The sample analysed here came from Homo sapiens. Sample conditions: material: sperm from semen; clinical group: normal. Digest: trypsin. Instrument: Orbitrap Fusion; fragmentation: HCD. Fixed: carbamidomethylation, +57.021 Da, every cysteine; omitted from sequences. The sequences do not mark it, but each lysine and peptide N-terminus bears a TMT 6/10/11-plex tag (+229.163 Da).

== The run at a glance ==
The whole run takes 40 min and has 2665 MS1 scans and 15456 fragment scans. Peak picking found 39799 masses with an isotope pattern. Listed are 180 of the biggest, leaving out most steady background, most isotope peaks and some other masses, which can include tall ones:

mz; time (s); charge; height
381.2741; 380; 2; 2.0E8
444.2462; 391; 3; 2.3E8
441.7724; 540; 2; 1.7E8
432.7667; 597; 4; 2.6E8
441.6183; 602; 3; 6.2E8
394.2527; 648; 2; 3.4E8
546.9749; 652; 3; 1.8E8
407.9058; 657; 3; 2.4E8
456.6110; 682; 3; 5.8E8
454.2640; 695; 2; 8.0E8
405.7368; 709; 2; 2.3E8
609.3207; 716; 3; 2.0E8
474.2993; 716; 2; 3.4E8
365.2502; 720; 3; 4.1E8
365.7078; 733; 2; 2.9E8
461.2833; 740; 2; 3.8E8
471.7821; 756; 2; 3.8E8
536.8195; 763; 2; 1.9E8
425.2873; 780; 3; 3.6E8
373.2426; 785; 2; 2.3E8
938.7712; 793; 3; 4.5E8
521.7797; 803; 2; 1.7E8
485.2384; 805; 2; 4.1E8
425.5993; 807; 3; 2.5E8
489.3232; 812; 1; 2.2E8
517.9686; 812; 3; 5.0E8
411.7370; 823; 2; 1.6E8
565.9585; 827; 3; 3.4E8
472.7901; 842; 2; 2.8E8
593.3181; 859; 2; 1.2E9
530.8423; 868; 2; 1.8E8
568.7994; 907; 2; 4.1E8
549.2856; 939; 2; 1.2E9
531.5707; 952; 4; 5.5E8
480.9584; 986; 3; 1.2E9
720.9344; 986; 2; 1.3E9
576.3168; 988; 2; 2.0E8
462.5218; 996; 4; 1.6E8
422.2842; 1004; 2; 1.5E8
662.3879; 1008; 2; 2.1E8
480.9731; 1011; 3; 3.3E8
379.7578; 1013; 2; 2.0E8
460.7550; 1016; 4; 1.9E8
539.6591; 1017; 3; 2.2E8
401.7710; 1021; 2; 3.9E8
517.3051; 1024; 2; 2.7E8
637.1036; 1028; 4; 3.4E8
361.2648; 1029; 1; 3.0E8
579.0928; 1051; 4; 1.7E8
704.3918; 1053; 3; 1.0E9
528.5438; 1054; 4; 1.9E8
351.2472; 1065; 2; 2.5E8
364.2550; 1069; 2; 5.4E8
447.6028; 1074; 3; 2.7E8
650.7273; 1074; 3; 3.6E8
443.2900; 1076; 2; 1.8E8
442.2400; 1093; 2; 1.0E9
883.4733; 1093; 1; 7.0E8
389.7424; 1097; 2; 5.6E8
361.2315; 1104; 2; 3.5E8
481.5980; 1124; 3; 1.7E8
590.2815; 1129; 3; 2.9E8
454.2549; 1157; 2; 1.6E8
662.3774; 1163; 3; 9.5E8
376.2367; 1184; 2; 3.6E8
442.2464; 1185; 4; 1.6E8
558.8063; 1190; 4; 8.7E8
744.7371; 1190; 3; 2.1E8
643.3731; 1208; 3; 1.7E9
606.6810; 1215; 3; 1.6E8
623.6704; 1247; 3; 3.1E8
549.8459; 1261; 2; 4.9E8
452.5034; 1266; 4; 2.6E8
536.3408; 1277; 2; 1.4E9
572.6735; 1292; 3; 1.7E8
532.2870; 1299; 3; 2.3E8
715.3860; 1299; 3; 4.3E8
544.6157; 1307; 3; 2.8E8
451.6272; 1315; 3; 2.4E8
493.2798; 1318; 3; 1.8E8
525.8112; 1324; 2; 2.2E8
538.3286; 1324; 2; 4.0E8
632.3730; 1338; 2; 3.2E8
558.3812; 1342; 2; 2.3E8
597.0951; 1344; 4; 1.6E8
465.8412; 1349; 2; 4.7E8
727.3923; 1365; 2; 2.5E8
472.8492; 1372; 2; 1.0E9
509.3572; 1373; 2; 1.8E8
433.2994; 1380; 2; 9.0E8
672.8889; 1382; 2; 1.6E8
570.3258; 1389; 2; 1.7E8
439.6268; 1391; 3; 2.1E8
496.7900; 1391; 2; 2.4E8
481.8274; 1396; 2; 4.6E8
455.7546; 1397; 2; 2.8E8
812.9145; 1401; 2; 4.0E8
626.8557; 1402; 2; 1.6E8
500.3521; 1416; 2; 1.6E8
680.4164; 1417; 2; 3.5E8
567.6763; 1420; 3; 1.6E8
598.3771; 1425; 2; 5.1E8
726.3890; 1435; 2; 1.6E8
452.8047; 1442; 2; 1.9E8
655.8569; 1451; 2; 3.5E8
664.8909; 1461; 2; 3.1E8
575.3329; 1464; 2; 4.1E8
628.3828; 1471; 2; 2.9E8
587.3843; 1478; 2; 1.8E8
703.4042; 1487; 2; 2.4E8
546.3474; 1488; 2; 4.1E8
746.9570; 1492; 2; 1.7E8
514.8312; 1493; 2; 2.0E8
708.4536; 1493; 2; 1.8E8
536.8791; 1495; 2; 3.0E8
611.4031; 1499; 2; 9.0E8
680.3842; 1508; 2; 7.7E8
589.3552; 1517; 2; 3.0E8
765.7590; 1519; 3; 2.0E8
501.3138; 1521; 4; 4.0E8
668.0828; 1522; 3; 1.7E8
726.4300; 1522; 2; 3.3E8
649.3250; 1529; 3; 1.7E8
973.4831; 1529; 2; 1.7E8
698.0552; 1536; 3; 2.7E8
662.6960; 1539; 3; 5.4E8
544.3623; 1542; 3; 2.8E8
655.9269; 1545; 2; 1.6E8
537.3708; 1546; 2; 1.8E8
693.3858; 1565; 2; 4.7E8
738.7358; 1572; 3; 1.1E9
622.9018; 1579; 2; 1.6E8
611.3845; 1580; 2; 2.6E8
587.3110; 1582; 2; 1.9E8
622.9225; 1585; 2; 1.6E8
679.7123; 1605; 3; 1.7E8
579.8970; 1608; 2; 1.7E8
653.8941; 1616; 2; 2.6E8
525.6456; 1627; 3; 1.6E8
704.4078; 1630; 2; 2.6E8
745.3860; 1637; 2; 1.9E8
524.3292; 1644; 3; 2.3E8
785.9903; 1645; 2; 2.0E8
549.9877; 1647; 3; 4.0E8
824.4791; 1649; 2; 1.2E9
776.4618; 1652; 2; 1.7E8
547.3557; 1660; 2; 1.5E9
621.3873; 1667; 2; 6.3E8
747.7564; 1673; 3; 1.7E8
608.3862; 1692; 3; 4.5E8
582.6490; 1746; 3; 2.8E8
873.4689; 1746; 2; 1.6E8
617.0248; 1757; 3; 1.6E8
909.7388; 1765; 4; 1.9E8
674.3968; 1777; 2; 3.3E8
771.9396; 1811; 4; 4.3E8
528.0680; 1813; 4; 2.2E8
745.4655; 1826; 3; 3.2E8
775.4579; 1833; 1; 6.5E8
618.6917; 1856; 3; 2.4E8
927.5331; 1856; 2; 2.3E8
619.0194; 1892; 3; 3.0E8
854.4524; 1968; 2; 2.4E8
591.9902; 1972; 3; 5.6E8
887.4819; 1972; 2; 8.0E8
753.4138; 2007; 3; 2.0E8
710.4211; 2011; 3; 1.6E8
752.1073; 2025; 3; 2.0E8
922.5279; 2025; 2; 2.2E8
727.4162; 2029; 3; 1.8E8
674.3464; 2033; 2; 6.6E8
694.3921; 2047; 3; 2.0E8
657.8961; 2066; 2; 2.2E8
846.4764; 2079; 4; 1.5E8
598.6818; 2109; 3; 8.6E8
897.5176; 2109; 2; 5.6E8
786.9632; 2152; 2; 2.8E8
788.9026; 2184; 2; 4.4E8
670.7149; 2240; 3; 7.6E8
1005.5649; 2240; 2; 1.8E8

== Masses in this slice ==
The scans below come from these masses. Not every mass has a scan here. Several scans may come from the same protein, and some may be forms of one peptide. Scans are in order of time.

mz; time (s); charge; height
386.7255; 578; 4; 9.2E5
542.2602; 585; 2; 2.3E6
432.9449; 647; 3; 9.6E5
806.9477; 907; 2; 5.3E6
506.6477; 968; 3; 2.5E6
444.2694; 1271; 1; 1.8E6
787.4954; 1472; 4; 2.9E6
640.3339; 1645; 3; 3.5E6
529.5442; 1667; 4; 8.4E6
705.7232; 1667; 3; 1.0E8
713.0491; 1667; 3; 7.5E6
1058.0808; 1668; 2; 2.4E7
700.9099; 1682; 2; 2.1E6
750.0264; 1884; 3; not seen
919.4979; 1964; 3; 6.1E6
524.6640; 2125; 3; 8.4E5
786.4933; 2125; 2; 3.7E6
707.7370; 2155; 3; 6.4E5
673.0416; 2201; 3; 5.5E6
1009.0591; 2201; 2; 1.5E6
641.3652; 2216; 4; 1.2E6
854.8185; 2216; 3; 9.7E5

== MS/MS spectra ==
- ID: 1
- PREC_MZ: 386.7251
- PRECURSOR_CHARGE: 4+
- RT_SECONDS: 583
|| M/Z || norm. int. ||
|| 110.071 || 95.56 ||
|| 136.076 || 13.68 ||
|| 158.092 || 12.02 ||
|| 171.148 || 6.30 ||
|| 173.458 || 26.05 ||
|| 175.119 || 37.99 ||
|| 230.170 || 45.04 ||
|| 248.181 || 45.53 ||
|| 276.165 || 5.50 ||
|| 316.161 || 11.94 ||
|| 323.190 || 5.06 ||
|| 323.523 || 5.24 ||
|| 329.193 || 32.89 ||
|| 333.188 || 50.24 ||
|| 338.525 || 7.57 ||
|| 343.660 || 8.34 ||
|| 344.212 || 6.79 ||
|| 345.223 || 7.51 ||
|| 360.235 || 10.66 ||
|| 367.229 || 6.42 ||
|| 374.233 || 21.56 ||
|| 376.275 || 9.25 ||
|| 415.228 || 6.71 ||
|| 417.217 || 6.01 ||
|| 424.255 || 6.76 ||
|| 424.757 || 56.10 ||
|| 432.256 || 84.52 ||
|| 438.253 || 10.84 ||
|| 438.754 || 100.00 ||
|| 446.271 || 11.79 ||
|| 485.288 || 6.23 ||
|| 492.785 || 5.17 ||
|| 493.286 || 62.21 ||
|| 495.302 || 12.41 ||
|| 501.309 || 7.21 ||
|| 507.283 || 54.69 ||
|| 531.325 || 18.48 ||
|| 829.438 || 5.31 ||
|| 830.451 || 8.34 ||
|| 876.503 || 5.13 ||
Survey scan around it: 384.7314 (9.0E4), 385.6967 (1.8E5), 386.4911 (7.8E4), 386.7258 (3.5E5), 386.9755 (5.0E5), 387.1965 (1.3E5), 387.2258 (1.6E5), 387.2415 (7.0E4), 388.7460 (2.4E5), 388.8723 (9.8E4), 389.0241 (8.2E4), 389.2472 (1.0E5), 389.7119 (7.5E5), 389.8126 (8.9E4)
Leading candidate: CKEHVVGTR (confidence 99%)
Protein: Laminin subunit beta-2 (LAMB2, P55268)
What each peak is:
  110.071 H immonium
  158.092 y1-NH3
  175.119 y1
  230.170 cleaved tag
  276.165 y2
  316.161 y3-NH3
  333.188 y3
  338.525 b4+++
  374.233 b2++
  415.228 y4-NH3
  432.256 y4
  438.754 b3++
  507.283 b4++
  531.325 y5
  876.503 b3

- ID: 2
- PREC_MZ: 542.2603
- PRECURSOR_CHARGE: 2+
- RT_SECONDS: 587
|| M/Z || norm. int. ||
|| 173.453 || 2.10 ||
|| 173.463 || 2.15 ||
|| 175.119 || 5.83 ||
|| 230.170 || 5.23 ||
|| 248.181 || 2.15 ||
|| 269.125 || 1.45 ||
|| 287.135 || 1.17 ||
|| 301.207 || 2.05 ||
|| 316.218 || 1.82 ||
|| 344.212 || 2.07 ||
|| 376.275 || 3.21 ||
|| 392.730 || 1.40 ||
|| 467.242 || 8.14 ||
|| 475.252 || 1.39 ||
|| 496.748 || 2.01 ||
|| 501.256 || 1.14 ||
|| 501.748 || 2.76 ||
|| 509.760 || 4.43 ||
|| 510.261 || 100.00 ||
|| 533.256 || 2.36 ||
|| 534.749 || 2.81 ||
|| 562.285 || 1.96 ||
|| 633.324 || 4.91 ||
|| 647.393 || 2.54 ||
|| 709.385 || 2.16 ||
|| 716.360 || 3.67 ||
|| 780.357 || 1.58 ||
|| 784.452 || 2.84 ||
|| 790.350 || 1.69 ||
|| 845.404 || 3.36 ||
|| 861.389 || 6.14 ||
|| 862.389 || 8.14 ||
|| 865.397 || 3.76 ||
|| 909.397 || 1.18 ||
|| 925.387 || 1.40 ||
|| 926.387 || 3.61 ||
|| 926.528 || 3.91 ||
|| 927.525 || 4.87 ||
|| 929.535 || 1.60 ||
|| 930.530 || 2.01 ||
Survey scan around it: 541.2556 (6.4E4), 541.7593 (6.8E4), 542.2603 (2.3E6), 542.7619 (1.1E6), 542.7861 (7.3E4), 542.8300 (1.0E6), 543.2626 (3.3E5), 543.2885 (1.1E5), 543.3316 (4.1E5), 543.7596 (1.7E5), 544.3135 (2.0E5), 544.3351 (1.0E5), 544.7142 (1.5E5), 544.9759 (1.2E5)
Leading candidate: NMSAM(+15.99)ER (confidence 90%)
Protein: Actin-related protein 2/3 complex subunit 1A (ARPC1A, Q92747)
What each peak is:
  175.119 y1
  230.170 cleaved tag
  287.135 y2-NH3
  316.218 a1
  344.212 b1
  475.252 b2
  510.261 precursor-CH4SO++
  533.256 precursor-H2O++
  562.285 b3
  633.324 b4
  716.360 b5-CH4SO
  780.357 b5
  845.404 b6-CH4SO
  909.397 b6

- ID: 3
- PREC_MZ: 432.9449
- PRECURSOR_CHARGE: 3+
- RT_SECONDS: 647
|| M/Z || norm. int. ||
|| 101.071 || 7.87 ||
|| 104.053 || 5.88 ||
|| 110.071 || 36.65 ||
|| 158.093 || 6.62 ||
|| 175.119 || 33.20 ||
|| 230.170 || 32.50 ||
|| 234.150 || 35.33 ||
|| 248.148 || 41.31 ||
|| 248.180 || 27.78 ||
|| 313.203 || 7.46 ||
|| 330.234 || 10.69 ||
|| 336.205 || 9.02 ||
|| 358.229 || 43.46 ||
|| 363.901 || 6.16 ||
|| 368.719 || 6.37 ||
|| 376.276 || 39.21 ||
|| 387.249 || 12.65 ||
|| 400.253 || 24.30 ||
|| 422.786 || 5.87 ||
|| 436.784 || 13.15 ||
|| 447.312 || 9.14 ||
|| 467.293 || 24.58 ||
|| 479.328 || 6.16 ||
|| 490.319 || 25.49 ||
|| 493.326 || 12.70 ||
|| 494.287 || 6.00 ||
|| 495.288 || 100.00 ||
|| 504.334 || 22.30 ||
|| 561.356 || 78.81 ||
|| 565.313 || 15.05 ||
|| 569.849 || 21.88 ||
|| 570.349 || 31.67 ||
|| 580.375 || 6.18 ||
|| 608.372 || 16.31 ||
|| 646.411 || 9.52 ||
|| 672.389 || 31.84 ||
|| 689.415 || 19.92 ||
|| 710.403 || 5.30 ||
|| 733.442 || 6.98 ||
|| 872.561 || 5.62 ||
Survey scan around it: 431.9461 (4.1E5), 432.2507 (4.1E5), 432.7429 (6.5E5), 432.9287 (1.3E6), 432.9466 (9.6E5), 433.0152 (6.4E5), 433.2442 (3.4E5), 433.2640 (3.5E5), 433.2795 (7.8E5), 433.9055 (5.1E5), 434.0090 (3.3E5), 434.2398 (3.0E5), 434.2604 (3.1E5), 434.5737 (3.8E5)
Leading candidate: KGEVIHR (confidence 90%)
Protein: Gem-associated protein 5 (GEMIN5, Q8TEQ6)
What each peak is:
  110.071 H immonium
  158.093 y1-NH3
  175.119 y1
  230.170 cleaved tag
  387.249 b3++
  436.784 b4++
  493.326 b5++
  872.561 b4

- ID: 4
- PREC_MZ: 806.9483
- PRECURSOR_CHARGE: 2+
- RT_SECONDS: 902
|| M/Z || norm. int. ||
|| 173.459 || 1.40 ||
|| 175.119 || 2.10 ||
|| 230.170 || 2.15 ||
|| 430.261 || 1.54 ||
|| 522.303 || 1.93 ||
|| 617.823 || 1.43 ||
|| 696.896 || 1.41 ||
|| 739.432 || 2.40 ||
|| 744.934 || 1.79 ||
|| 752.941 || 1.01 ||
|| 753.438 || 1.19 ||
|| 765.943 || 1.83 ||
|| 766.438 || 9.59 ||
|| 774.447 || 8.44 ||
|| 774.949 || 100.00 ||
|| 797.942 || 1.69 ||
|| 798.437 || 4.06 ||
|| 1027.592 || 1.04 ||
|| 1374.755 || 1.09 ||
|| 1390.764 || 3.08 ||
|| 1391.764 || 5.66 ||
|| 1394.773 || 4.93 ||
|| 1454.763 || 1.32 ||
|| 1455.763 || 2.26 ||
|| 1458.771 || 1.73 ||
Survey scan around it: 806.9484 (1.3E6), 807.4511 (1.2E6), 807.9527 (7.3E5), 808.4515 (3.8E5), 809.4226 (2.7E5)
Leading candidate: GGNM(+15.99)KEVFTR (confidence 60%)
Protein: Creatine kinase B-type (CKB, P12277), if the peptide is right
What each peak is:
  175.119 y1
  230.170 cleaved tag
  430.261 a3
  522.303 y4
  774.949 precursor-CH4SO++
  797.942 precursor-H2O++
  798.437 precursor-NH3++
  1027.592 b6-CH4SO

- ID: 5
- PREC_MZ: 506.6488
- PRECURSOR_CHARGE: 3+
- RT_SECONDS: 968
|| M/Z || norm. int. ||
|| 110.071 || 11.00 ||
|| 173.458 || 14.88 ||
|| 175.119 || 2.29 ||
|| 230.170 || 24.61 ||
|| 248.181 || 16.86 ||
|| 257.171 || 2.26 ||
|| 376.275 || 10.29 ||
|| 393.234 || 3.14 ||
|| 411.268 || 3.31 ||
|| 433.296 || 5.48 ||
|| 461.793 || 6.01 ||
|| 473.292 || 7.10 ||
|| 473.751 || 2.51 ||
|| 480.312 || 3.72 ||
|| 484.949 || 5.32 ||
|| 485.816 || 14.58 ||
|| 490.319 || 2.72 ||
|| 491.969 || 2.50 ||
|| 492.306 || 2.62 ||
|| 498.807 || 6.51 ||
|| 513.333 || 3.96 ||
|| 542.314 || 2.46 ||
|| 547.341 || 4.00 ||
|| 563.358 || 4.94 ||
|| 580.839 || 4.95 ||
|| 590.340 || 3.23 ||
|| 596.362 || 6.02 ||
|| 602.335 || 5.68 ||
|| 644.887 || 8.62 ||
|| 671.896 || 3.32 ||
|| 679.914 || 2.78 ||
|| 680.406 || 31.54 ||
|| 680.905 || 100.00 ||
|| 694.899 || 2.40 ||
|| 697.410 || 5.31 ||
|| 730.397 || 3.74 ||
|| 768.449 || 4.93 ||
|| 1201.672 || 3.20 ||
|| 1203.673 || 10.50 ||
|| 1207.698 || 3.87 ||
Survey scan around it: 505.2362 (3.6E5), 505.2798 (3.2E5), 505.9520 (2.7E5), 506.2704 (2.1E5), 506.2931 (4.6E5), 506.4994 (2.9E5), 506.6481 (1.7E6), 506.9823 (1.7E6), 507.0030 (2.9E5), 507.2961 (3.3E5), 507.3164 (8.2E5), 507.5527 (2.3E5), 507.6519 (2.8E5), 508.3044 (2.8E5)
Leading candidate: YKATYGK (confidence 90%)
Protein: Annexin A13 (ANXA13, P27216)
What each peak is:
  230.170 cleaved tag
  376.275 y1
  393.234 b1
  411.268 b3++
  433.296 y2
  461.793 b4++
  563.358 y6++
  596.362 y3
  697.410 y4
  768.449 y5

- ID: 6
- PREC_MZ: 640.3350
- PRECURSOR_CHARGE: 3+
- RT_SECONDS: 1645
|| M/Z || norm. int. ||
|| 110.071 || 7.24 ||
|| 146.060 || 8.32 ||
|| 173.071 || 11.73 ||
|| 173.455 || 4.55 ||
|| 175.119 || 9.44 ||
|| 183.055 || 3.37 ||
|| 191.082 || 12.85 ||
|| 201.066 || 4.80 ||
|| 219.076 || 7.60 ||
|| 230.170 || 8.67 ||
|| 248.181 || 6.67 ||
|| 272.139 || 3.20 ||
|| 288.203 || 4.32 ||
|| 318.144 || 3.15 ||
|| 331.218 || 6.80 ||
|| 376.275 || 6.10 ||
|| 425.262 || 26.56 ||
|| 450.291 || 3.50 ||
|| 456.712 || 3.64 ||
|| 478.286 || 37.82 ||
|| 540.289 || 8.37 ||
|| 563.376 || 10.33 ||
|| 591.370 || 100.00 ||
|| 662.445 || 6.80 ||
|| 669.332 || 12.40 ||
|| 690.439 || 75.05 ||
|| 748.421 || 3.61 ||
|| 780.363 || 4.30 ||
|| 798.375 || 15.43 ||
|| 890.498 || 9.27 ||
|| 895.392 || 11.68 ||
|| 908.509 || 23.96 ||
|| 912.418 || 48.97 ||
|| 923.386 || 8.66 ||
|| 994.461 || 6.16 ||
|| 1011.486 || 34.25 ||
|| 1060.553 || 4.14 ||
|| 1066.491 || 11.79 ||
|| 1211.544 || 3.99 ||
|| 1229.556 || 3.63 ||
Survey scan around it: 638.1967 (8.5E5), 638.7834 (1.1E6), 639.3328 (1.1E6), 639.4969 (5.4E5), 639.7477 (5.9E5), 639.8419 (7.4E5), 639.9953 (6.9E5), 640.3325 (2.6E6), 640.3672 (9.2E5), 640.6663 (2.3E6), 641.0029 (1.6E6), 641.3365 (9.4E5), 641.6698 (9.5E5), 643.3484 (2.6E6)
Leading candidate: TFLVW(+31.99)VNEEDHLR (confidence 90%)
Protein: Creatine kinase B-type (CKB, P12277)
What each peak is:
  110.071 H immonium
  175.119 y1
  230.170 cleaved tag
  288.203 y2
  318.144 int VW(+31.99)
  331.218 b1
  425.262 y3
  450.291 a2
  456.712 y7++
  478.286 b2
  540.289 y4
  563.376 a3
  591.370 b3
  662.445 a4
  669.332 y5
  690.439 b4
  780.363 y6-H2O
  798.375 y6
  890.498 b5-H2O
  895.392 y7-NH3
  908.509 b5
  912.418 y7
  994.461 y8-NH3
  1011.486 y8
  1211.544 y9-H2O
  1229.556 y9

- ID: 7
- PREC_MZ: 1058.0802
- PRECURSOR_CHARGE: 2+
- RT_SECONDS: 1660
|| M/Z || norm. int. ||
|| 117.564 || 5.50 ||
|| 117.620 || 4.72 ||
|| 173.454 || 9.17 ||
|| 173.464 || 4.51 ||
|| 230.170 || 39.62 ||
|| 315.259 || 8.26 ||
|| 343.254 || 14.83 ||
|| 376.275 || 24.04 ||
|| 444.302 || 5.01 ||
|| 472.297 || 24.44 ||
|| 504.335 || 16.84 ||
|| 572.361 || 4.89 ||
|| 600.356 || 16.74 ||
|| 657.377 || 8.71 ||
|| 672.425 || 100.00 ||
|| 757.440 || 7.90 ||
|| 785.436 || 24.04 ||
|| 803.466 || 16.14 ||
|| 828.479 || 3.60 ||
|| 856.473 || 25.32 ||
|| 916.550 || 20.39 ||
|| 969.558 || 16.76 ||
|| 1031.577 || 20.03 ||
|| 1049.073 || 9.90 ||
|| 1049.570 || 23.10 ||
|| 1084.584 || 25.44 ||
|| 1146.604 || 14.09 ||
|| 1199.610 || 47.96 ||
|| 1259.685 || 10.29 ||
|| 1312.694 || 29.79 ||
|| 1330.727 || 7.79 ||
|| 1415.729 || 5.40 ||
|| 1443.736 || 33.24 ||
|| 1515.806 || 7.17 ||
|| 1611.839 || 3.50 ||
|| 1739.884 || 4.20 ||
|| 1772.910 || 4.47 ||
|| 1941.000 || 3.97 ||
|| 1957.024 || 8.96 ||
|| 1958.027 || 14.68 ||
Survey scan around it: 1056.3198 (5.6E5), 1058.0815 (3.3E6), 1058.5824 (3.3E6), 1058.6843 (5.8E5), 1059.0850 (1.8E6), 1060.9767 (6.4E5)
Leading candidate: LEQGQAIDDLMPAQK (confidence 99%)
Protein: Creatine kinase B-type (CKB, P12277)
What each peak is:
  230.170 cleaved tag
  315.259 a1
  343.254 b1
  376.275 y1
  444.302 a2
  472.297 b2
  504.335 y2
  572.361 a3
  600.356 b3
  657.377 b4
  672.425 y4
  757.440 a5
  785.436 b5
  803.466 y5
  828.479 a6
  856.473 b6
  916.550 y6
  969.558 b7
  1031.577 y7
  1049.073 precursor-H2O++
  1049.570 precursor-NH3++
  1084.584 b8
  1146.604 y8
  1199.610 b9
  1259.685 y9
  1312.694 b10
  1330.727 y10
  1443.736 b11
  1515.806 y12
  1611.839 b13
  1739.884 b14
  1772.910 y14

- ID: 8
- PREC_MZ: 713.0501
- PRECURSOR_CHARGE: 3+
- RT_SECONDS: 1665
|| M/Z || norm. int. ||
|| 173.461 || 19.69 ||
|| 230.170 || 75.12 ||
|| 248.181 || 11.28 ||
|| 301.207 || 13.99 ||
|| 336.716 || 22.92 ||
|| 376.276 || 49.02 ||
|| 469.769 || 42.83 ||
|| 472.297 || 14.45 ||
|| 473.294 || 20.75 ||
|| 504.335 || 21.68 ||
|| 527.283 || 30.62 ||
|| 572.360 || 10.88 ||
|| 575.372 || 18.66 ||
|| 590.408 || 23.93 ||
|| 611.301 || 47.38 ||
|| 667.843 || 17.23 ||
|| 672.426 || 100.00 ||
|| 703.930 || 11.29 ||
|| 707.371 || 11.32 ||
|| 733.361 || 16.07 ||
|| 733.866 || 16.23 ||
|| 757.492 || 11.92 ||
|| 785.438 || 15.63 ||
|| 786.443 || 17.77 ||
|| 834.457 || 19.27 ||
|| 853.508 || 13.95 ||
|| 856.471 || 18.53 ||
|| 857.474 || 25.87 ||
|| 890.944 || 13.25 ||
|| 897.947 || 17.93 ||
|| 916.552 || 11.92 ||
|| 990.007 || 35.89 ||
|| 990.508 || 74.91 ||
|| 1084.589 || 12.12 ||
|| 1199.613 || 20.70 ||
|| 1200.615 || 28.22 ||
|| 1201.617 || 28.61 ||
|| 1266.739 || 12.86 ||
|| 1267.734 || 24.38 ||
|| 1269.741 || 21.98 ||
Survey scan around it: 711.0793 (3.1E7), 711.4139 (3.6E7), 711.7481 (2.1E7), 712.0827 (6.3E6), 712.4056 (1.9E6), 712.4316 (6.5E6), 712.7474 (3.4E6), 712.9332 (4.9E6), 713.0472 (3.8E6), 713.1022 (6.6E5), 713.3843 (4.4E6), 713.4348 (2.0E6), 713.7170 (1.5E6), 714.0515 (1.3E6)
Compared with scan 7, this peptide measures about 21.98 Da heavier. The peaks in common include that scan's b2, b5, b6, b8, y1, y2, y4 and y6.
Leading candidate: LEQGQAIDDLMPAQK + a sodium ion in place of a proton (+21.982 Da) (site open) (confidence 90%)
Protein: Creatine kinase B-type (CKB, P12277)
What each peak is:
  230.170 cleaved tag
  336.716 y4++
  376.276 y1
  472.297 b2
  504.335 y2
  527.283 y7++
  572.360 a3
  575.372 y3
  672.426 y4
  707.371 precursor-NH3+++
  785.438 b5
  786.443 y5-NH3
  856.471 b6
  897.947 y14++
  916.552 y6
  1084.589 b8

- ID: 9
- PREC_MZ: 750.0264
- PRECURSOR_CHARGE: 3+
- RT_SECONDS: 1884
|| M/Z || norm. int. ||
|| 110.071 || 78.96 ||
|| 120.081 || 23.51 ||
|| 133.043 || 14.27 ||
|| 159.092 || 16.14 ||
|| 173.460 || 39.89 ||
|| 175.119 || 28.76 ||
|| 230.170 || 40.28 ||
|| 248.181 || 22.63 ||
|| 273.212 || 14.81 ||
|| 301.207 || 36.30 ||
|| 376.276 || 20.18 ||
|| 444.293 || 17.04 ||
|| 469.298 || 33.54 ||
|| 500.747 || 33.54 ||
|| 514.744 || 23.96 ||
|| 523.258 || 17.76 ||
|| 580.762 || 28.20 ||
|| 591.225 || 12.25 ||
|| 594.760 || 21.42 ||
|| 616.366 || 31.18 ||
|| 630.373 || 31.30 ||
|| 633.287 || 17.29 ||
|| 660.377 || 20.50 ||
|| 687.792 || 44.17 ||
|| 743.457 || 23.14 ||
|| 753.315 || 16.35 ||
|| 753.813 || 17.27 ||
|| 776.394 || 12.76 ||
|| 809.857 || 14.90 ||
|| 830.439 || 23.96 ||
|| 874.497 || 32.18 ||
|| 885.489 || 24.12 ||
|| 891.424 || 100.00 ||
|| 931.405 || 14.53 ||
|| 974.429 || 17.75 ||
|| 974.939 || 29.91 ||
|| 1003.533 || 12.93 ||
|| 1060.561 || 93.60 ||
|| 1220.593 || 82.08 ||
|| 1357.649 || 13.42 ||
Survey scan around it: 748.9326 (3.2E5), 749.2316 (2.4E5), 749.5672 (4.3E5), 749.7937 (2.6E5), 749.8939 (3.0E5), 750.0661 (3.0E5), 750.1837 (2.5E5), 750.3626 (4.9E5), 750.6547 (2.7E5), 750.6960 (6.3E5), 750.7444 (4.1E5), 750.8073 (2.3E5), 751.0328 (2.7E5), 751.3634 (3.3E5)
Leading candidate: APAFCDHCGEMLWGLVR (confidence 99%)
Protein: Serine/threonine-protein kinase D1 (PRKD1, Q15139)
What each peak is:
  110.071 H immonium
  120.081 F immonium
  133.043 C(cam) immonium
  159.092 W immonium
  175.119 y1
  230.170 cleaved tag
  273.212 a1
  301.207 b1
  444.293 y4
  469.298 b3
  514.744 b7++
  591.225 int PAFCD
  594.760 b8++
  616.366 b4
  630.373 y5
  687.792 b10++
  743.457 y6
  753.315 b11++
  753.813 b11++ 13C
  776.394 b5
  809.857 b12++
  874.497 y7
  891.424 b6
  931.405 b14++
  974.429 y16++
  974.939 y16++ 13C
  1003.533 y8
  1060.561 y9
  1220.593 y10
  1357.649 y11

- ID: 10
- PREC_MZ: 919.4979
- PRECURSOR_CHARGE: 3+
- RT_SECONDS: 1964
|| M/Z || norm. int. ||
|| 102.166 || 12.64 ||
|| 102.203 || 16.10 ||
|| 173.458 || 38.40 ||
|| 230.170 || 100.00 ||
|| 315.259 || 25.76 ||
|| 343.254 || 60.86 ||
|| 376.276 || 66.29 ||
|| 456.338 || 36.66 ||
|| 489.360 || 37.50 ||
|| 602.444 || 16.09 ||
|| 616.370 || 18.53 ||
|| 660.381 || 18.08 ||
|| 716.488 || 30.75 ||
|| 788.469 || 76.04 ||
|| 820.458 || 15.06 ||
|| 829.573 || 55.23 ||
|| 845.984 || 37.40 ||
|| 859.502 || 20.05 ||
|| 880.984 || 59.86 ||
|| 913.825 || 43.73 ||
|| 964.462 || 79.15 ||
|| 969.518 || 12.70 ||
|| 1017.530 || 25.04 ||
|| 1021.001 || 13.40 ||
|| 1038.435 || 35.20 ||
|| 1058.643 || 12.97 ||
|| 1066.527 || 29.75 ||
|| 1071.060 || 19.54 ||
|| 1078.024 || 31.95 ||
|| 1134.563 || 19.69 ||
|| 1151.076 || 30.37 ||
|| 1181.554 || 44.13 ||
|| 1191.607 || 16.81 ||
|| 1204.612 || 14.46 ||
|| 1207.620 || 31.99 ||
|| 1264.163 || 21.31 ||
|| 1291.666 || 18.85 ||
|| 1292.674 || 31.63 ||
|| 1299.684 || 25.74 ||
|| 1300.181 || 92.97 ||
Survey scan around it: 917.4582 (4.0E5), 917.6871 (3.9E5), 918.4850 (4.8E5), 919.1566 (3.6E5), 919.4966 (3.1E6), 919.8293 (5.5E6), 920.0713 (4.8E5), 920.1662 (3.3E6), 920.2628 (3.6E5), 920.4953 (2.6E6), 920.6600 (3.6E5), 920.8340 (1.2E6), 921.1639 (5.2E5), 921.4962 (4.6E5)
Leading candidate: LICGFMDDCKNDINILK (confidence 99%)
Protein: Golgi apparatus protein 1 (GLG1, Q92896)
What each peak is:
  230.170 cleaved tag
  315.259 a1
  343.254 b1
  376.276 y1
  456.338 b2
  489.360 y2
  602.444 y3
  616.370 b3
  716.488 y4
  788.469 y9++
  820.458 b5
  829.573 y5
  845.984 y10++
  913.825 precursor-NH3+++
  964.462 b12++
  1021.001 b13++
  1058.643 y7
  1066.527 b7
  1071.060 y14++
  1078.024 b14++
  1134.563 b15++
  1151.076 y15++
  1181.554 b8
  1207.620 y16++

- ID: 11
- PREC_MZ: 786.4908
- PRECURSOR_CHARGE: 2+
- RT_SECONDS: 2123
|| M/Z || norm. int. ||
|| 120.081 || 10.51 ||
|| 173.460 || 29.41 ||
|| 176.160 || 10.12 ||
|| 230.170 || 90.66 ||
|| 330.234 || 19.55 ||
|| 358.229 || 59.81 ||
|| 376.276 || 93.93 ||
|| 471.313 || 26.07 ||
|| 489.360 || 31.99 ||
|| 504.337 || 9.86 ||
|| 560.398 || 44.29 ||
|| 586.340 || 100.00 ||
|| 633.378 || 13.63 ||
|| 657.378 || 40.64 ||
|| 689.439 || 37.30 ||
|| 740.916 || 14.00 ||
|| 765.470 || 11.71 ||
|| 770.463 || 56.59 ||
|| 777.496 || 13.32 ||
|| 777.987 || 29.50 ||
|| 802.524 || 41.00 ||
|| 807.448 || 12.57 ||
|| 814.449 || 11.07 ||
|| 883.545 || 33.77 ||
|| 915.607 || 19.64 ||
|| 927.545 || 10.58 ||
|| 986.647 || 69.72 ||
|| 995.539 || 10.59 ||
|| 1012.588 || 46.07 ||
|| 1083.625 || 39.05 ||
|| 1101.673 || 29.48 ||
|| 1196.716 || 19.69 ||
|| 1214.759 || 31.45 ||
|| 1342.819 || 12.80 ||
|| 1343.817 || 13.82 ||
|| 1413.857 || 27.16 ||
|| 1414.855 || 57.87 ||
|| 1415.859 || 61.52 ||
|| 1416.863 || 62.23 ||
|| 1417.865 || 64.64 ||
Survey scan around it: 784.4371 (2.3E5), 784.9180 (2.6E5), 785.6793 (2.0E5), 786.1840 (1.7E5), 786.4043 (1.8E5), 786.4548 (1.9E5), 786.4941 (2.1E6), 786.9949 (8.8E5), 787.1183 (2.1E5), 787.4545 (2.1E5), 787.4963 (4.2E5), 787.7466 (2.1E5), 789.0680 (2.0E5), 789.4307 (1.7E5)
Leading candidate: QLDALLEALK (confidence 99%)
Protein: Laminin subunit beta-2 (LAMB2, P55268)
What each peak is:
  230.170 cleaved tag
  330.234 a1
  358.229 b1
  376.276 y1
  471.313 b2
  489.360 y2
  560.398 y3
  586.340 b3
  657.378 b4
  689.439 y4
  770.463 b5
  777.987 precursor-NH3++
  802.524 y5
  883.545 b6
  915.607 y6
  986.647 y7
  1012.588 b7
  1083.625 b8
  1101.673 y8
  1196.716 b9
  1214.759 y9

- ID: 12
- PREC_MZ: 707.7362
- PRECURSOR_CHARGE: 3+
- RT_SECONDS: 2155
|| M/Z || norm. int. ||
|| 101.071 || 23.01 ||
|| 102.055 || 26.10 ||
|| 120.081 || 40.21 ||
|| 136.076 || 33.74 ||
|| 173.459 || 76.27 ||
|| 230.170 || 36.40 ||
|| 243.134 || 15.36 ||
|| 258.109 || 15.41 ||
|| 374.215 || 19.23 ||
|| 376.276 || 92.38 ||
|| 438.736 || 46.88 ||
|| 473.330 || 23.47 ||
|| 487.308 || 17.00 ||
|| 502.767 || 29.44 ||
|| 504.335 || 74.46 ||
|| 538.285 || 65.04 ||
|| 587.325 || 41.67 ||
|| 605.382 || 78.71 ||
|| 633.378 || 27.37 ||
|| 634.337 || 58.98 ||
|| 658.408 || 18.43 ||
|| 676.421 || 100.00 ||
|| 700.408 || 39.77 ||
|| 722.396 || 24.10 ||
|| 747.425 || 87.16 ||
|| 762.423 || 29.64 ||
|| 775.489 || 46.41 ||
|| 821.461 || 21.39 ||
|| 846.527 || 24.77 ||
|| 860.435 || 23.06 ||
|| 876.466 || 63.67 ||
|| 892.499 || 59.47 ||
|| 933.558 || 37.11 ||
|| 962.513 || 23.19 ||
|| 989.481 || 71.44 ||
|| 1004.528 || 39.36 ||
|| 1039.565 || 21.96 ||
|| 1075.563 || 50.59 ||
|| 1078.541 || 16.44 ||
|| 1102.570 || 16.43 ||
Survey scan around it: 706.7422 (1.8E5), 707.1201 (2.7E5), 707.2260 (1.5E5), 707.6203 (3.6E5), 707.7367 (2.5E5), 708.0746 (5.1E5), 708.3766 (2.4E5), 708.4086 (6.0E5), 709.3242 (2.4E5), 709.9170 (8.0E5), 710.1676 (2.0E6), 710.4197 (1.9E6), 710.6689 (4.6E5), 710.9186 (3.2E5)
Leading candidate: FAGELEQALSAVATQK (confidence 99%)
Protein: Golgin subfamily A member 6-like protein 1 (GOLGA6L1, Q8N7Z2) (or a close relative)
What each peak is:
  101.071 Q immonium
  102.055 E immonium
  120.081 F immonium
  230.170 cleaved tag
  243.134 int EL
  258.109 int EQ
  376.276 y1
  487.308 y2-NH3
  504.335 y2
  605.382 y3
  634.337 b4
  658.408 y4-H2O
  676.421 y4
  747.425 b5
  775.489 y5
  846.527 y6
  876.466 b6
  933.558 y7
  1004.528 b7
  1075.563 b8

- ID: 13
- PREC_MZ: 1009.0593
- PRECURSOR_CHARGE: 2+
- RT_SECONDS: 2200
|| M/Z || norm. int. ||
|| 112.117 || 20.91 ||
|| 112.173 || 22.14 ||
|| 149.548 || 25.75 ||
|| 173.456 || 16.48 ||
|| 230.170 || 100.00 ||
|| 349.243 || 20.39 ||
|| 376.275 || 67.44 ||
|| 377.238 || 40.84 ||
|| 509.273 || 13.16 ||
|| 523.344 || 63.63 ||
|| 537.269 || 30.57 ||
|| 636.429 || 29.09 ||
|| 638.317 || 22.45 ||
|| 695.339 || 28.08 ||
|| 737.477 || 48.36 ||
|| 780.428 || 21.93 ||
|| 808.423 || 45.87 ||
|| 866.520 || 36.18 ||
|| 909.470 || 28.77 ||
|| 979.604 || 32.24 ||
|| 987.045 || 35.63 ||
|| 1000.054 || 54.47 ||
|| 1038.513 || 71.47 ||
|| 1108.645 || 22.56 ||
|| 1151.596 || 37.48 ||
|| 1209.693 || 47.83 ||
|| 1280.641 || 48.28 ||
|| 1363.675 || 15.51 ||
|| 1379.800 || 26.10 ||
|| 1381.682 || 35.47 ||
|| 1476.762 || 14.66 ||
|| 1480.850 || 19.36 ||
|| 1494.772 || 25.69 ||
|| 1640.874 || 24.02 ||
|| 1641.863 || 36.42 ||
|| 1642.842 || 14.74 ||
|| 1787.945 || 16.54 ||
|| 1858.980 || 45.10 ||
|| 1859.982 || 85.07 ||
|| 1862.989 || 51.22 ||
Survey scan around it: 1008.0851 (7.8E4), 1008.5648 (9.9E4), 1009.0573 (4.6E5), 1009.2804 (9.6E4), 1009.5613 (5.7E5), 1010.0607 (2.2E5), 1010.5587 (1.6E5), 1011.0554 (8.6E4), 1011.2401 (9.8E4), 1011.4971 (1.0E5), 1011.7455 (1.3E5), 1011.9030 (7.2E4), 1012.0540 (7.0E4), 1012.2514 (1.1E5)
Leading candidate: FCTGLTQ(+0.98)IETLFK (confidence 99%)
Protein: Creatine kinase B-type (CKB, P12277)
What each peak is:
  230.170 cleaved tag
  349.243 a1
  376.275 y1
  377.238 b1
  509.273 a2
  523.344 y2
  537.269 b2
  636.429 y3
  638.317 b3
  695.339 b4
  737.477 y4
  780.428 a5
  808.423 b5
  866.520 y5
  909.470 b6
  979.604 y6
  1000.054 precursor-H2O++
  1038.513 b7
  1108.645 y7
  1151.596 b8
  1209.693 y8
  1280.641 b9
  1363.675 b10-H2O
  1379.800 y10
  1381.682 b10
  1476.762 b11-H2O
  1480.850 y11
  1494.772 b11
  1640.874 y12
  1641.863 y12 13C

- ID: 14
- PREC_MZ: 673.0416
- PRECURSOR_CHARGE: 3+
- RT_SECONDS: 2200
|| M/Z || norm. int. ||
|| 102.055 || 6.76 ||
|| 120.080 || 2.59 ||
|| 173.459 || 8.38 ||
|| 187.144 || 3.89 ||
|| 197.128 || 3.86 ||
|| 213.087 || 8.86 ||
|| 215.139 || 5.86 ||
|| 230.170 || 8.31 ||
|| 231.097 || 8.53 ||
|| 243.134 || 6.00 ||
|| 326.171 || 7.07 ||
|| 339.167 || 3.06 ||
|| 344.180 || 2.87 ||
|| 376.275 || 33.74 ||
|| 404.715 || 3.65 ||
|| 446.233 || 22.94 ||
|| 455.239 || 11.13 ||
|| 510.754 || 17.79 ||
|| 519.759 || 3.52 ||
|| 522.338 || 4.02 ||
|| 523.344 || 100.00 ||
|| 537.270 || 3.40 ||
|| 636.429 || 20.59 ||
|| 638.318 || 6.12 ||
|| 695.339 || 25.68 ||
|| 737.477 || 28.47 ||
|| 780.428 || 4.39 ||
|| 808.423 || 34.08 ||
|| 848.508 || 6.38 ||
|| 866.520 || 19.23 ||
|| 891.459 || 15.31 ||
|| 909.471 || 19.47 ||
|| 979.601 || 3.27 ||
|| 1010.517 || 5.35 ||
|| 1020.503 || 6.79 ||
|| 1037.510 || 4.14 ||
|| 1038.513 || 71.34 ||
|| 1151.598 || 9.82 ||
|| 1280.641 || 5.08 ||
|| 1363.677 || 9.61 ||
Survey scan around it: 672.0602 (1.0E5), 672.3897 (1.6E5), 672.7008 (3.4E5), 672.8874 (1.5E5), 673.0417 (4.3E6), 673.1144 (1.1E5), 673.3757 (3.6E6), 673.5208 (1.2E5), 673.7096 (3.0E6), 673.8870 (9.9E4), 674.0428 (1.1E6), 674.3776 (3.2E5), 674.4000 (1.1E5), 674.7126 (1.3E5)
The same neutral mass as scan 13, at another charge and at about the same time. Shared peaks include scan 13's b8, b9, y1, y2, y3, y4, y5 and y6.
Leading candidate: FCTGLTQ(+0.98)IETLFK (confidence 99%)
Protein: Creatine kinase B-type (CKB, P12277)
What each peak is:
  102.055 E immonium
  120.080 F immonium
  187.144 int LT-CO
  197.128 int LT-H2O
  213.087 int TQ(+0.98)-H2O
  215.139 int LT
  230.170 cleaved tag
  231.097 int TQ(+0.98)
  243.134 int Q(+0.98)I
  326.171 int LTQ(+0.98)-H2O
  344.180 int LTQ(+0.98)
  376.275 y1
  523.344 y2
  537.270 b2
  636.429 y3
  638.318 b3
  695.339 b4
  737.477 y4
  780.428 a5
  808.423 b5
  848.508 y5-H2O
  866.520 y5
  891.459 b6-H2O
  909.471 b6
  979.601 y6
  1010.517 a7
  1020.503 b7-H2O
  1038.513 b7
  1151.598 b8
  1280.641 b9
  1363.677 b10-H2O

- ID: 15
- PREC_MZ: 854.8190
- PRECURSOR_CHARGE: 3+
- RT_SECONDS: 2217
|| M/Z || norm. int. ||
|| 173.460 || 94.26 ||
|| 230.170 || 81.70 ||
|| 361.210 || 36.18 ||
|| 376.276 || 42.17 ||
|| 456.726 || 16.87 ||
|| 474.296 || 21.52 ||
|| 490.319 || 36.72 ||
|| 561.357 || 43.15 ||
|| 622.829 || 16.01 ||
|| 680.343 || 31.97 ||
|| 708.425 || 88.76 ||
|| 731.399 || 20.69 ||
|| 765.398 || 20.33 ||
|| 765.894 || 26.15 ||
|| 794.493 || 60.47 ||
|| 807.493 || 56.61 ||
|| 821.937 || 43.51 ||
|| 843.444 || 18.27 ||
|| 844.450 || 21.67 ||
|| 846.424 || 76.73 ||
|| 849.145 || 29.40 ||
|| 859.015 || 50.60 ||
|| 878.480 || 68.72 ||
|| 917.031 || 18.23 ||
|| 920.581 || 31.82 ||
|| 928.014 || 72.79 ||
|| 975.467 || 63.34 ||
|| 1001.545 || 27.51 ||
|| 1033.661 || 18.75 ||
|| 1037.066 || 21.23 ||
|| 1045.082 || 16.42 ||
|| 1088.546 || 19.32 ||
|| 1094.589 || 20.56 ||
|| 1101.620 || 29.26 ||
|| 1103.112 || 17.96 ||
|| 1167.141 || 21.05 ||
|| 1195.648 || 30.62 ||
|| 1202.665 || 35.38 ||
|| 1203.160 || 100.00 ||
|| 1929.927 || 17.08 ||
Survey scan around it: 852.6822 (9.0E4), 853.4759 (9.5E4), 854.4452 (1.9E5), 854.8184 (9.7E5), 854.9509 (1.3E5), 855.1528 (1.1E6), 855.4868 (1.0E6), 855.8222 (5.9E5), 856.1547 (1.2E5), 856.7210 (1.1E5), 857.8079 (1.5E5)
Leading candidate: MLQEDELRDAVLLVFANK (confidence 99%)
Protein: ADP-ribosylation factor 5 (ARF5, P84085)
What each peak is:
  230.170 cleaved tag
  361.210 b1
  376.276 y1
  474.296 b2
  490.319 y2
  561.357 y3
  622.829 b8++
  680.343 b9++
  708.425 y4
  731.399 b4
  765.398 b11++
  765.894 b11++ 13C
  794.493 y12++
  807.493 y5
  821.937 b12++
  846.424 b5
  849.145 precursor-NH3+++
  859.015 y13++
  878.480 b13++
  920.581 y6
  928.014 b14++
  975.467 b6
  1001.545 b15++
  1033.661 y7
  1037.066 b16++
  1045.082 y16++
  1088.546 b7
  1101.620 y17++

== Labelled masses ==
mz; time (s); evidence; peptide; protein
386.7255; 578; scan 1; CKEHVVGTR; LAMB2
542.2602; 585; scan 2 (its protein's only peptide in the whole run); NMSAM(+15.99)ER; ARPC1A (rests on one peptide)
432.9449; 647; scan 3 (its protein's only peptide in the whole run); KGEVIHR; GEMIN5 (rests on one peptide)
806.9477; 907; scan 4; GGNM(+15.99)KEVFTR (uncertain); CKB, if the peptide is right
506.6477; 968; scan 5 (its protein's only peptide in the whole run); YKATYGK; ANXA13 (rests on one peptide)
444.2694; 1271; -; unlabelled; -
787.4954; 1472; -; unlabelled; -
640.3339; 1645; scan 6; TFLVW(+31.99)VNEEDHLR; CKB
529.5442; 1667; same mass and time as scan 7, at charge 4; LEQGQAIDDLMPAQK; CKB
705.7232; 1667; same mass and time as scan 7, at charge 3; LEQGQAIDDLMPAQK; CKB
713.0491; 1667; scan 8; LEQGQAIDDLMPAQK and a sodium ion in place of a proton (+21.982 Da), position not fixed by the fragments; CKB
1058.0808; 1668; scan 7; LEQGQAIDDLMPAQK; CKB
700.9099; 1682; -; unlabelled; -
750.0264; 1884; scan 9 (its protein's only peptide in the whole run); APAFCDHCGEMLWGLVR; PRKD1 (rests on one peptide)
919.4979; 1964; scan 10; LICGFMDDCKNDINILK; GLG1
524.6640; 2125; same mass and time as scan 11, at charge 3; QLDALLEALK; LAMB2
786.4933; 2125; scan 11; QLDALLEALK; LAMB2
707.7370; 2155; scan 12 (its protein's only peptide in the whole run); FAGELEQALSAVATQK; GOLGA6L1 (or a close relative) (rests on one peptide)
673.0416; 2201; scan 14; FCTGLTQ(+0.98)IETLFK; CKB
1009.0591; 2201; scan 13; FCTGLTQ(+0.98)IETLFK; CKB
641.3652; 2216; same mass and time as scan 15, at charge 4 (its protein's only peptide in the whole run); MLQEDELRDAVLLVFANK; ARF5 (rests on one peptide)
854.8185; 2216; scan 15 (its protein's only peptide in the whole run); MLQEDELRDAVLLVFANK; ARF5 (rests on one peptide)

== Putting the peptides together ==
- Scans 1 and 11: 2 peptides of Laminin subunit beta-2 (LAMB2, P55268). These scans cover residues 440-448 and 1662-1671 of its 1798 residues.
- Scans 6, 7, 8, 13 and 14: 3 peptides of Creatine kinase B-type (CKB, P12277). These scans cover residues 224-236, 253-265 and 367-381 of its 381 residues. Scan 4 may belong here too.